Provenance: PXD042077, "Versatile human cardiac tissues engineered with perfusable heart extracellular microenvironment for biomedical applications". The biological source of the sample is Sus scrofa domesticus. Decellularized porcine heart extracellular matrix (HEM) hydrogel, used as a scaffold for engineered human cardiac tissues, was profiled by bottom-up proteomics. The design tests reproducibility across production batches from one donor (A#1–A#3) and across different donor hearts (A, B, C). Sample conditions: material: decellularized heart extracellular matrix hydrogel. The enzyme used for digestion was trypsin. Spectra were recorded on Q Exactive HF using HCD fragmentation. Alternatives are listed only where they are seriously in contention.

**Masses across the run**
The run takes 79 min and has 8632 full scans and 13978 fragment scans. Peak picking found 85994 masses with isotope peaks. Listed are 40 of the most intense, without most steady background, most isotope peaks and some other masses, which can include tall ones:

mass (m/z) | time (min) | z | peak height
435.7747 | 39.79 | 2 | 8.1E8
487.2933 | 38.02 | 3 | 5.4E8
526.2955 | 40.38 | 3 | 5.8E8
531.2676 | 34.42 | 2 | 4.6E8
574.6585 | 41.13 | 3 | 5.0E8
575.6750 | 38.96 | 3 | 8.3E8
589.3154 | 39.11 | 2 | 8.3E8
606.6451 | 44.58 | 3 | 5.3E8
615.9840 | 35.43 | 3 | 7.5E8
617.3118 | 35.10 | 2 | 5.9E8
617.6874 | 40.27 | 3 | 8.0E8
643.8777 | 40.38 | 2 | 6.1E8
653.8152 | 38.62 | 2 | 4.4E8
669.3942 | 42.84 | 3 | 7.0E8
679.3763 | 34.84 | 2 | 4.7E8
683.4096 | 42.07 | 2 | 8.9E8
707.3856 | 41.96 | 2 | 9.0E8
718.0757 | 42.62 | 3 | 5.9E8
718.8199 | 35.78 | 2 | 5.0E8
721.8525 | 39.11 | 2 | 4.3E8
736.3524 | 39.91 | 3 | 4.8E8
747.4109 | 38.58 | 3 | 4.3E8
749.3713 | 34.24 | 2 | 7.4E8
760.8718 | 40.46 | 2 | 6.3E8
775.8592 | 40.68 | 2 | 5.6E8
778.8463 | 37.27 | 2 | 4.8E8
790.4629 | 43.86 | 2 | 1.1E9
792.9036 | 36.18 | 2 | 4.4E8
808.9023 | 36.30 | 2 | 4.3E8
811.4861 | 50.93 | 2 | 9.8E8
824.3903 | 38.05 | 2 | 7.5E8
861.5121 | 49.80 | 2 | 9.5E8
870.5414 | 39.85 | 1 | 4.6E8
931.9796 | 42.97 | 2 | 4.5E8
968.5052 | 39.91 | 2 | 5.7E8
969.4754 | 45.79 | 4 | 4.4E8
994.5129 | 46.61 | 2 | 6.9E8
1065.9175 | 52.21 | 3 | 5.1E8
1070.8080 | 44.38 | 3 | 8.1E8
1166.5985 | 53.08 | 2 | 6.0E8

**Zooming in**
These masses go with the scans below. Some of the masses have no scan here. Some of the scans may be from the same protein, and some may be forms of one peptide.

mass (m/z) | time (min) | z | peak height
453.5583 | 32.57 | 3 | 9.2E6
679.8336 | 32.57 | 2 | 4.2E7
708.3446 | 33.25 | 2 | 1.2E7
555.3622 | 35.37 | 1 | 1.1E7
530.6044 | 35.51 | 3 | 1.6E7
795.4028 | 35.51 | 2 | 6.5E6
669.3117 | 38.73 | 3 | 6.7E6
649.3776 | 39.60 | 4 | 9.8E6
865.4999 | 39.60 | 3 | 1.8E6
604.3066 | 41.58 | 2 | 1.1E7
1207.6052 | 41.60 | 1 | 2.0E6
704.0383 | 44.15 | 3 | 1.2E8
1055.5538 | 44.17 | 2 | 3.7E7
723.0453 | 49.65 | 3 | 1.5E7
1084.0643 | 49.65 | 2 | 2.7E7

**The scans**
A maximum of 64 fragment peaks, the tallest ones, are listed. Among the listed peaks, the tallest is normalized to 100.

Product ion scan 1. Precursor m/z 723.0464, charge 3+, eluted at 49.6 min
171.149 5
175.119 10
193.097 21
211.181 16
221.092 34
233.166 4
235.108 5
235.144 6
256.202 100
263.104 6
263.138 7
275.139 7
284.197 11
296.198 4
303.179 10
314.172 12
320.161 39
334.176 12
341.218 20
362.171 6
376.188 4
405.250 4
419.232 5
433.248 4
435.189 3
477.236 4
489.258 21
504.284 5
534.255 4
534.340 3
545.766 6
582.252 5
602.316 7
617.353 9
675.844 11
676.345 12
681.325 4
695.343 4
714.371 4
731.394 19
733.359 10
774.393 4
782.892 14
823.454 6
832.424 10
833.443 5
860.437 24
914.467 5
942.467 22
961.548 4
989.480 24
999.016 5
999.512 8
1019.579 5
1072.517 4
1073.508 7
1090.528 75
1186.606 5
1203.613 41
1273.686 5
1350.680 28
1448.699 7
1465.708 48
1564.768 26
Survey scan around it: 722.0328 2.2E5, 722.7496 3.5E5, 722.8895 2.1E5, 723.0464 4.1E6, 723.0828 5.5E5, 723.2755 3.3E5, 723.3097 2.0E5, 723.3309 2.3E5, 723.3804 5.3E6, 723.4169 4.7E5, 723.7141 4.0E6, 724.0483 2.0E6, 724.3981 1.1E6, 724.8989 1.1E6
Best hit: (cam)-IIGYVVDFLTEENKWQR
Probability: 80%
From: Titin (A0A8D0P1X1), if the peptide is right
Peak annotations: 175.119 y1 | 193.097 internal-GY-CO | 221.092 internal-GY | 235.108 internal-DF-CO | 235.144 internal-YV-CO | 256.202 a2 | 263.104 internal-DF | 263.138 internal-YV | 284.197 b2 | 303.179 y2 | 314.172 internal-VVD | 320.161 internal-GYV | 334.176 internal-IGY | 341.218 b3 | 362.171 internal-VDF | 376.188 internal-DFL | 419.232 internal-GYVV | 477.236 internal-YVVD | 489.258 y3 | 504.284 b4 | 545.766 y8^2 | 602.316 y9^2 | 617.353 y4 | 675.844 y10^2 | 676.345 y10^2 isotope | 714.371 y5-NH3 | 731.394 y5 | 733.359 y11^2 | 782.892 y12^2 | 832.424 y13^2 | 860.437 y6 | 942.467 y15^2 | 989.480 y7 | 999.016 y16^2 | 999.512 y16^2 isotope | 1072.517 y8-H2O | 1073.508 y8-NH3 | 1090.528 y8 | 1203.613 y9 | 1350.680 y10 | 1465.708 y11 | 1564.768 y12

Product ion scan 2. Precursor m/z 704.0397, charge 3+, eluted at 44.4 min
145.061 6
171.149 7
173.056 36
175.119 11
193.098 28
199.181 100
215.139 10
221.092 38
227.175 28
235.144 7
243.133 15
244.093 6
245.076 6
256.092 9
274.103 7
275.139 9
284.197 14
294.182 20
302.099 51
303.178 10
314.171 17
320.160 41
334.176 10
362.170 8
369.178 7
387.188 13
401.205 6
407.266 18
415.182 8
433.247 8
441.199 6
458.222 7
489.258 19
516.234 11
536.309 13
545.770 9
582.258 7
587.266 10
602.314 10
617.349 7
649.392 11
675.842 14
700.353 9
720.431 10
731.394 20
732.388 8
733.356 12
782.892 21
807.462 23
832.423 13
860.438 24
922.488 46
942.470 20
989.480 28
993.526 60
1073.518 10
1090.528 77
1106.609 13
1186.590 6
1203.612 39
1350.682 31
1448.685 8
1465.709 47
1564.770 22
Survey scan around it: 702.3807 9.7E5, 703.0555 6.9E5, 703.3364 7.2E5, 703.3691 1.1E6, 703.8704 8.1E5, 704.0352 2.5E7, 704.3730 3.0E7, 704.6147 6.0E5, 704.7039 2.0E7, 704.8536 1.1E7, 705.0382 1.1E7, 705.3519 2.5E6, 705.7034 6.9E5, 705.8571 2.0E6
Best hit: IIGYVVDFLTEENKWQR
Probability: 99%
From: Titin (A0A8D0P1X1)
Peak annotations: 175.119 y1 | 193.098 internal-GY-CO | 199.181 a2 | 215.139 internal-LT | 221.092 internal-GY | 227.175 b2 | 244.093 internal-EN | 284.197 b3 | 303.178 y2 | 314.171 internal-VVD | 320.160 internal-GYV | 334.176 internal-IGY | 362.170 internal-VDF | 433.247 internal-IGYV | 489.258 y3 | 545.770 y8^2 | 602.314 y9^2 | 617.349 y4 | 675.842 y10^2 | 731.394 y5 | 733.356 y11^2 | 782.892 y12^2 | 832.423 y13^2 | 860.438 y6 | 942.470 y15^2 | 989.480 y7 | 1090.528 y8 | 1186.590 y9-NH3 | 1203.612 y9 | 1350.682 y10 | 1448.685 y11-NH3 | 1465.709 y11 | 1564.770 y12

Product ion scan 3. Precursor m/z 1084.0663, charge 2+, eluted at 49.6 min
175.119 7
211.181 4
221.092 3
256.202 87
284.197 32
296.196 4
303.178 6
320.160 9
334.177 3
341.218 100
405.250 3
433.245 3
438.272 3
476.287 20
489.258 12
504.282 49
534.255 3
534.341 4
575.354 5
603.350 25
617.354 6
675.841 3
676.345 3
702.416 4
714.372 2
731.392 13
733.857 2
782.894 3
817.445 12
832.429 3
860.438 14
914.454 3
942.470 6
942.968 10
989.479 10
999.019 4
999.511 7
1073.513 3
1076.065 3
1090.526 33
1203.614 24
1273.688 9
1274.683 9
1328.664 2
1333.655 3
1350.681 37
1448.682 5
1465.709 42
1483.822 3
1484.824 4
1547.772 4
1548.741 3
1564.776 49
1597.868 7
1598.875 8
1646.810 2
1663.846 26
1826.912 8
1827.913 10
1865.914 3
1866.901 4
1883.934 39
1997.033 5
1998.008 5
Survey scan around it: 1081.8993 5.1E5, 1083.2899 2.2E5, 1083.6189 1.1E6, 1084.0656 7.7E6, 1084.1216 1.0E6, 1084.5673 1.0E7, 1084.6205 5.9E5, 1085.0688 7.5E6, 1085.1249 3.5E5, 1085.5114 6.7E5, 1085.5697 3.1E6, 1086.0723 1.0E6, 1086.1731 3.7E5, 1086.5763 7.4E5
Compared with scan 2, the neutral mass is about 57.02 Da heavier. Recurring here: that scan's y9, y10, y10^2, y11, y12, y12^2, y13^2 and y15^2. Shifted by that mass: that scan's b2 to 284.197, b3 to 341.218.
Best hit: (cam)-IIGYVVDFLTEENKWQR
Probability: 85%
From: Titin (A0A8D0P1X1)
Peak annotations: 175.119 y1 | 221.092 internal-GY | 256.202 a2 | 284.197 b2 | 303.178 y2 | 320.160 internal-GYV | 334.177 internal-IGY | 341.218 b3 | 433.245 internal-IGYV | 476.287 a4 | 489.258 y3 | 504.282 b4 | 575.354 a5 | 603.350 b5 | 617.354 y4 | 675.841 y10^2 | 676.345 y10^2 isotope | 702.416 b6 | 714.372 y5-NH3 | 731.392 y5 | 782.894 y12^2 | 817.445 b7 | 832.429 y13^2 | 860.438 y6 | 942.470 y15^2 | 942.968 y15^2 isotope | 989.479 y7 | 999.019 y16^2 | 1073.513 y8-NH3 | 1090.526 y8 | 1203.614 y9 | 1333.655 y10-NH3 | 1350.681 y10 | 1448.682 y11-NH3 | 1465.709 y11 | 1564.776 y12 | 1646.810 y13-NH3 | 1663.846 y13 | 1826.912 y14 | 1827.913 y14 isotope | 1865.914 y15-H2O | 1866.901 y15-NH3 | 1883.934 y15 | 1997.033 y16

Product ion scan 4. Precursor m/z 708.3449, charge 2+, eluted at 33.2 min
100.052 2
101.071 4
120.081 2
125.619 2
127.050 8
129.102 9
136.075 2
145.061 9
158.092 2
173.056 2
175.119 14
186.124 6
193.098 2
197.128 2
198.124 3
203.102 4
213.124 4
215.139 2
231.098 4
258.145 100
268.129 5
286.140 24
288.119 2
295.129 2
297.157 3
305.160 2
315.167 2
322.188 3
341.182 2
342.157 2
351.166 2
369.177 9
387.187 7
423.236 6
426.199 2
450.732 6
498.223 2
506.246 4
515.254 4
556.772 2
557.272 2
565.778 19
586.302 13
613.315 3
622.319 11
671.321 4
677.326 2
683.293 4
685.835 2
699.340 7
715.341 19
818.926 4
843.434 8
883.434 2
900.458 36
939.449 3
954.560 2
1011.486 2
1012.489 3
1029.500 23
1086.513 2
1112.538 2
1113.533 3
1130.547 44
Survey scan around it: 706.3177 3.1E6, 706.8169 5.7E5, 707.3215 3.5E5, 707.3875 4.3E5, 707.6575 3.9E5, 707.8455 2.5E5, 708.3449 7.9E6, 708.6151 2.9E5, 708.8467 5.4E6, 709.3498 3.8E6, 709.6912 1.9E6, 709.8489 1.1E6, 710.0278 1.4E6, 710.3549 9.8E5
Best hit: (cam)-DLTEGKEYTFR
Probability: 85%
Other possibilities: D(cam)LTEGKEYTFR, probability 5%
Positional isomers that this scan does not fully resolve.
From: Titin (A0A8D0P1X1)
Peak annotations for the first candidate: 120.081 imm. F | 136.075 imm. Y | 145.061 a1 | 158.092 y1-NH3 | 173.056 b1 | 175.119 y1 | 186.124 internal-GK | 197.128 internal-LT-H2O | 203.102 internal-TE-CO | 215.139 internal-LT | 231.098 internal-TE | 258.145 a2 | 268.129 b2-H2O | 286.140 b2 | 288.119 internal-TEG | 297.157 internal-EGK-H2O | 305.160 y2-NH3 | 315.167 internal-EGK | 322.188 y2 | 369.177 b3-H2O | 387.187 b3 | 423.236 y3 | 450.732 y7^2 | 498.223 b4-H2O | 506.246 y8-H2O^2 | 515.254 y8^2 | 556.772 y9-H2O^2 | 557.272 y9-H2O^2 isotope | 565.778 y9^2 | 586.302 y4 | 613.315 y10-H2O^2 | 622.319 y10^2 | 699.340 precursor-H2O^2 | 715.341 y5 | 843.434 y6 | 883.434 y7-NH3 | 900.458 y7 | 1011.486 y8-H2O | 1029.500 y8 | 1112.538 y9-H2O | 1130.547 y9

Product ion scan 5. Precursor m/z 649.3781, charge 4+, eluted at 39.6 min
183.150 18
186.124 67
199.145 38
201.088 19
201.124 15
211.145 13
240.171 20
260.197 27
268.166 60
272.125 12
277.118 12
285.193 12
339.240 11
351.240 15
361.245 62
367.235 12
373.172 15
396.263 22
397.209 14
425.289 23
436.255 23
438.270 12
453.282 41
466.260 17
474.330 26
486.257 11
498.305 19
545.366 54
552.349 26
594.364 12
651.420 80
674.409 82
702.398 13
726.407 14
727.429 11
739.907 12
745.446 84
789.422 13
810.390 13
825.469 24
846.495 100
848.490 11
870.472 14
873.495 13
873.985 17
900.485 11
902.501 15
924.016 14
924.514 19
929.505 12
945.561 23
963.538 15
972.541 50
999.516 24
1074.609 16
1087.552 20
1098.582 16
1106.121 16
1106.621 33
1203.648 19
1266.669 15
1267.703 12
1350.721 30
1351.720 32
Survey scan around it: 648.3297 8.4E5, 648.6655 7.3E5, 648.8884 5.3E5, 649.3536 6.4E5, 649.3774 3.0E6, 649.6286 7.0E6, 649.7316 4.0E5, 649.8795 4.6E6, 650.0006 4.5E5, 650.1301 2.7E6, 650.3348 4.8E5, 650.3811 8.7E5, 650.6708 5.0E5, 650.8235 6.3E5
Best hit: VVGKPGIPTGPIKFEEVTAEAITLK
Probability: 99%
From: Titin (A0A8D0P1X1)
Peak annotations: 183.150 internal-IP-CO | 186.124 internal-GK | 199.145 b2 | 201.088 internal-AE | 201.124 internal-VT | 211.145 internal-IP | 260.197 y2 | 268.166 internal-PGI | 272.125 internal-AEA | 277.118 internal-FE | 285.193 internal-VGK | 339.240 internal-PIK | 361.245 y3 | 367.235 b4-NH3 | 373.172 internal-TAEA | 396.263 internal-KPGI | 474.330 y4 | 545.366 y5 | 594.364 internal-PTGPIK | 651.420 b7 | 674.409 y6 | 739.907 y13^2 | 745.446 y7 | 825.469 b16^2 | 846.495 y8 | 873.495 y16^2 | 924.016 y17^2 | 924.514 y17^2 isotope | 945.561 y9 | 963.538 y18-H2O^2 | 972.541 y18^2 | 1074.609 y10 | 1106.121 y21^2 | 1106.621 y21^2 isotope | 1203.648 y11 | 1350.721 y12 | 1351.720 y12 isotope

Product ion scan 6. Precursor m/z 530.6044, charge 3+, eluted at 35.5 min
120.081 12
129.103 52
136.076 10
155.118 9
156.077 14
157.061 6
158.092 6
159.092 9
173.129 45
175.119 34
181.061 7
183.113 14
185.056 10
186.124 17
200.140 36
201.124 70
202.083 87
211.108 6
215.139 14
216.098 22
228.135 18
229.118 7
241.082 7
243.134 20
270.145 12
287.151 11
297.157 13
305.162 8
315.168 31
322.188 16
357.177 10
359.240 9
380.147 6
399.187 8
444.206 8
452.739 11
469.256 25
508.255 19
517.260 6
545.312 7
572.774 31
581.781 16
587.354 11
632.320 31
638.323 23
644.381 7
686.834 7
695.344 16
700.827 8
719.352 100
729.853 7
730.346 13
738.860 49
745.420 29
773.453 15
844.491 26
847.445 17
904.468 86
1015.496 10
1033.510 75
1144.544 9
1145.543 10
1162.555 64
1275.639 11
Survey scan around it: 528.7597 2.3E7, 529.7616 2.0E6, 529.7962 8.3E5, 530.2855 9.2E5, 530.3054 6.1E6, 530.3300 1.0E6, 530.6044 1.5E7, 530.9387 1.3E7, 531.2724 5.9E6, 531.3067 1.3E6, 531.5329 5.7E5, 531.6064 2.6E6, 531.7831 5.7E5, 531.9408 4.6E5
Best hit: ISNLEEGKSYFFR
Probability: 99%
From: Titin (A0A8D0P1X1)
Peak annotations: 120.081 imm. F | 136.076 imm. Y | 158.092 y1-NH3 | 173.129 a2 | 175.119 y1 | 183.113 b2-H2O | 186.124 internal-GK | 200.140 internal-NL-CO | 201.124 b2 | 202.083 internal-SN | 215.139 internal-LE-CO | 228.135 internal-NL | 243.134 internal-LE | 297.157 b3-H2O | 305.162 y2-NH3 | 315.168 b3 | 322.188 y2 | 357.177 internal-NLE | 444.206 internal-SNLE | 452.739 y7^2 | 469.256 y3 | 508.255 y8-H2O^2 | 517.260 y8^2 | 572.774 y9-H2O^2 | 581.781 y9^2 | 632.320 y4 | 638.323 y10^2 | 686.834 y11-NH3^2 | 695.344 y11^2 | 719.352 y5 | 729.853 y12-H2O^2 | 730.346 y12-NH3^2 | 738.860 y12^2 | 847.445 y6 | 904.468 y7 | 1015.496 y8-H2O | 1033.510 y8 | 1144.544 y9-H2O | 1145.543 y9-H2O isotope | 1162.555 y9 | 1275.639 y10
Probably mixed in: SQASVLDAIR, 2+, precursor 530.29. Ions: 216.098 b2 | 359.240 y3 | 587.354 y5 | 773.453 y7 | 844.491 y8

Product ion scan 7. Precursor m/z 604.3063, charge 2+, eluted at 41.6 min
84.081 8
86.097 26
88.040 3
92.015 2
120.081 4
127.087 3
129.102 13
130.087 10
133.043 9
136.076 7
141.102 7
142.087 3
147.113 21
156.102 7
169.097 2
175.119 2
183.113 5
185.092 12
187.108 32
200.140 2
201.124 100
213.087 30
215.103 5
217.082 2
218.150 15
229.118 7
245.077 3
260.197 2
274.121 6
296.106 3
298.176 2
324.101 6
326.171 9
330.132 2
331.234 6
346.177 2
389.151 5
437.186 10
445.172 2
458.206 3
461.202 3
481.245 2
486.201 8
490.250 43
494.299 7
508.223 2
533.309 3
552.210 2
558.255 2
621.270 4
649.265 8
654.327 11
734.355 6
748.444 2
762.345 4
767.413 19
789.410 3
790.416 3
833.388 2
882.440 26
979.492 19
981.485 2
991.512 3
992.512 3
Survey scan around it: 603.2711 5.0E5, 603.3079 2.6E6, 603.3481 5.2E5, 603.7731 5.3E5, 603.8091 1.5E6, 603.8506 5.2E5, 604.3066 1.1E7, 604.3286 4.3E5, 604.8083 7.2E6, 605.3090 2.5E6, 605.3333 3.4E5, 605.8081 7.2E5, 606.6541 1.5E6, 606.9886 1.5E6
Best hit: DIPDLC(cam)YLAK
Probability: 99%
From: Titin (A0A8D0P1X1)
Peak annotations: 84.081 imm. K-NH3 | 86.097 imm. L/I | 88.040 a1 | 129.102 y1-H2O | 130.087 y1-NH3 | 133.043 imm. C(cam) | 136.076 imm. Y | 147.113 y1 | 185.092 internal-PD-CO | 200.140 y2-H2O | 201.124 a2 | 213.087 internal-PD | 218.150 y2 | 229.118 b2 | 274.121 internal-LC(cam) | 296.106 internal-C(cam)Y-CO | 298.176 a3 | 324.101 internal-C(cam)Y | 326.171 b3 | 331.234 y3 | 389.151 internal-DLC(cam) | 437.186 internal-LC(cam)Y | 481.245 y8-H2O^2 | 486.201 internal-PDLC(cam) | 490.250 y8^2 | 494.299 y4 | 508.223 internal-C(cam)YLA | 552.210 internal-DLC(cam)Y | 649.265 internal-PDLC(cam)Y | 654.327 y5 | 762.345 internal-PDLC(cam)YL | 767.413 y6 | 882.440 y7 | 979.492 y8

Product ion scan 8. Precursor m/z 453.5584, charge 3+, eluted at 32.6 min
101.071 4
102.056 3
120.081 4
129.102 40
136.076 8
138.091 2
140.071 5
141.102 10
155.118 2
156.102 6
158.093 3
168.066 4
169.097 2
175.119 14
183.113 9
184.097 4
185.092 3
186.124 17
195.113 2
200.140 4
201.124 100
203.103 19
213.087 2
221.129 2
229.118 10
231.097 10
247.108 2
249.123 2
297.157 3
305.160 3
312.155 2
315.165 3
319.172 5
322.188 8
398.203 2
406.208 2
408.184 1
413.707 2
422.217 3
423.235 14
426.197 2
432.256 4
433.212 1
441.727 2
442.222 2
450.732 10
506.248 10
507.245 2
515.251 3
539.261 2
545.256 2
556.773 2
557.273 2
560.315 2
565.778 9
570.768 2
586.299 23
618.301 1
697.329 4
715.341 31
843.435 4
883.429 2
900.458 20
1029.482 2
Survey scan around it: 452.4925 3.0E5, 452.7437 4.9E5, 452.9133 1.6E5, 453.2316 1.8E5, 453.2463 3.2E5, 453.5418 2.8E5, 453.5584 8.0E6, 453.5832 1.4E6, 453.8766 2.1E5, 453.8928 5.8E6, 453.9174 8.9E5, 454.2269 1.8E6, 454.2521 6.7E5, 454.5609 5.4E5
Relative to scan 4, the neutral mass is about 57.02 Da lighter. The peaks in common include that scan's y3, y4, y5, y6, y7, y7^2, y8^2 and y9^2. Moved by the same mass: scan 4's b2 to 229.118.
Best hit: DLTEGKEYTFR
Probability: 99%
From: Titin (A0A8D0P1X1)
Peak annotations: 102.056 imm. E | 120.081 imm. F | 136.076 imm. Y | 158.093 y1-NH3 | 175.119 y1 | 186.124 internal-GK | 201.124 a2 | 203.103 internal-TE-CO | 213.087 internal-TE-H2O | 221.129 internal-TF-CO | 229.118 b2 | 231.097 internal-TE | 249.123 internal-TF | 297.157 internal-EGK-H2O | 305.160 y2-NH3 | 312.155 b3-H2O | 315.165 internal-EGK | 322.188 y2 | 406.208 y3-NH3 | 413.707 y6-NH3^2 | 422.217 y6^2 | 423.235 y3 | 441.727 y7-H2O^2 | 442.222 y7-NH3^2 | 450.732 y7^2 | 506.248 y8-H2O^2 | 515.251 y8^2 | 556.773 y9-H2O^2 | 557.273 y9-H2O^2 isotope | 565.778 y9^2 | 586.299 y4 | 697.329 y5-H2O | 715.341 y5 | 843.435 y6 | 883.429 y7-NH3 | 900.458 y7

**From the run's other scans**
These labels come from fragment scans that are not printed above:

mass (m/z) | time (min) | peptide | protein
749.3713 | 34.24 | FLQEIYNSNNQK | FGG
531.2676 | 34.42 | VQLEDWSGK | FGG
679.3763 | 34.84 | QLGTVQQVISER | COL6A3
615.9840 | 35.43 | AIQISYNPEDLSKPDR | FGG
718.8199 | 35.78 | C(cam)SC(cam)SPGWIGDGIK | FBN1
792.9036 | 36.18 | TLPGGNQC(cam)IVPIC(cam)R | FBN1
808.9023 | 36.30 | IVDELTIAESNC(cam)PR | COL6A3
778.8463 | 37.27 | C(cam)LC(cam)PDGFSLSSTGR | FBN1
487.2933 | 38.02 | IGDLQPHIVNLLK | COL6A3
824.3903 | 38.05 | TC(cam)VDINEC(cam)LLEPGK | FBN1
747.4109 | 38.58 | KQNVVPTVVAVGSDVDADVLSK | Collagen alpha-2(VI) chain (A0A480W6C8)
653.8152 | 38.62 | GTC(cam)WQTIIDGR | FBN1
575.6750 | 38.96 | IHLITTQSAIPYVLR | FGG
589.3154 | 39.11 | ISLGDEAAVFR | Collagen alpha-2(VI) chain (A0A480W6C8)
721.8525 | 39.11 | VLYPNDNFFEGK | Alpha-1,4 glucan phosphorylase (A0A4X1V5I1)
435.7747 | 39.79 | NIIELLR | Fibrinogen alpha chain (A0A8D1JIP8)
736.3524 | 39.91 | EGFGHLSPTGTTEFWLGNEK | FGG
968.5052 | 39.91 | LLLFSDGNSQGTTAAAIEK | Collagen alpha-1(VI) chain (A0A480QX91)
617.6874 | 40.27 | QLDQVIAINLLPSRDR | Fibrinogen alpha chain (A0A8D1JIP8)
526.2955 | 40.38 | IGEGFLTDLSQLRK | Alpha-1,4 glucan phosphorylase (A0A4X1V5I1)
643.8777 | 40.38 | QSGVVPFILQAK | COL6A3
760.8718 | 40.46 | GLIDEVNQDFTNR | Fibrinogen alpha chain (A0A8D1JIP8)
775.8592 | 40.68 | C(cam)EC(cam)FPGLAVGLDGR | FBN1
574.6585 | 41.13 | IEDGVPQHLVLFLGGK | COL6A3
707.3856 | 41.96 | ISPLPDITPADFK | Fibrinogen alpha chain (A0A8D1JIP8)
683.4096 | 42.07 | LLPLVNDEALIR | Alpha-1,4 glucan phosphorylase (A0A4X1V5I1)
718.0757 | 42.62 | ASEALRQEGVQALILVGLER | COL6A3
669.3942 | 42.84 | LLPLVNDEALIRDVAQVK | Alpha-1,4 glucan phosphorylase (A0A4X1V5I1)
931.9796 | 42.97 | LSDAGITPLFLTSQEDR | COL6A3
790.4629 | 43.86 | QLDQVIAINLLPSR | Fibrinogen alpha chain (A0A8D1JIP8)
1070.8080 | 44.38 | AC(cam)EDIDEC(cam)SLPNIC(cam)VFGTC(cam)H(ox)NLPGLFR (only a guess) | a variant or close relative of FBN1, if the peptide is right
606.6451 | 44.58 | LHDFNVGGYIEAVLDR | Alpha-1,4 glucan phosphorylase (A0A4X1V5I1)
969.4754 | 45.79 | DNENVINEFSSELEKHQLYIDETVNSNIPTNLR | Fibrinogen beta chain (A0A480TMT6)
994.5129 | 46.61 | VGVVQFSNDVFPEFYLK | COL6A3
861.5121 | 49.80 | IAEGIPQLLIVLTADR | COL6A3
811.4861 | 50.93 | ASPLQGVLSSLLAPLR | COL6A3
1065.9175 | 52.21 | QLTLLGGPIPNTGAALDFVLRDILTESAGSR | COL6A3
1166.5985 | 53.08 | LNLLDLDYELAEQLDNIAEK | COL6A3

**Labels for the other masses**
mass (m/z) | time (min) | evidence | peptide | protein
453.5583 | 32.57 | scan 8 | DLTEGKEYTFR | Titin (A0A8D0P1X1)
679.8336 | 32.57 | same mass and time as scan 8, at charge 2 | DLTEGKEYTFR | Titin (A0A8D0P1X1)
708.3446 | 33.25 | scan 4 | (cam)-DLTEGKEYTFR (site uncertain) | Titin (A0A8D0P1X1)
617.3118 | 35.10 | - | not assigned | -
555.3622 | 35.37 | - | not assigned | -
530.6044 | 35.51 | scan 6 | ISNLEEGKSYFFR | Titin (A0A8D0P1X1)
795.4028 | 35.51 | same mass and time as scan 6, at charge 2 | ISNLEEGKSYFFR | Titin (A0A8D0P1X1)
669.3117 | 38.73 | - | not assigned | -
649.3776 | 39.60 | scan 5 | VVGKPGIPTGPIKFEEVTAEAITLK | Titin (A0A8D0P1X1)
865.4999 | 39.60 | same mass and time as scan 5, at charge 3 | VVGKPGIPTGPIKFEEVTAEAITLK | Titin (A0A8D0P1X1)
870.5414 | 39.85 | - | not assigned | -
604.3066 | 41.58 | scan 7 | DIPDLC(cam)YLAK | Titin (A0A8D0P1X1)
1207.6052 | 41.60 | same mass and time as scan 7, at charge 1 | DIPDLC(cam)YLAK | Titin (A0A8D0P1X1)
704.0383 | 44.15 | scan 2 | IIGYVVDFLTEENKWQR | Titin (A0A8D0P1X1)
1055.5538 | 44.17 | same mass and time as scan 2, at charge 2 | IIGYVVDFLTEENKWQR | Titin (A0A8D0P1X1)
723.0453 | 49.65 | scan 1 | (cam)-IIGYVVDFLTEENKWQR (uncertain) | Titin (A0A8D0P1X1), if the peptide is right
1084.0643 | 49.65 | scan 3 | (cam)-IIGYVVDFLTEENKWQR | Titin (A0A8D0P1X1)

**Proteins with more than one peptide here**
- Scans 2, 3, 4, 5, 6, 7 and 8: 5 peptides of Titin (A0A8D0P1X1). These scans cover residues 13455-13467, 13523-13539, 13552-13562, 13594-13603 and 13680-13704 of its 27034 residues. Scan 1 may belong here too.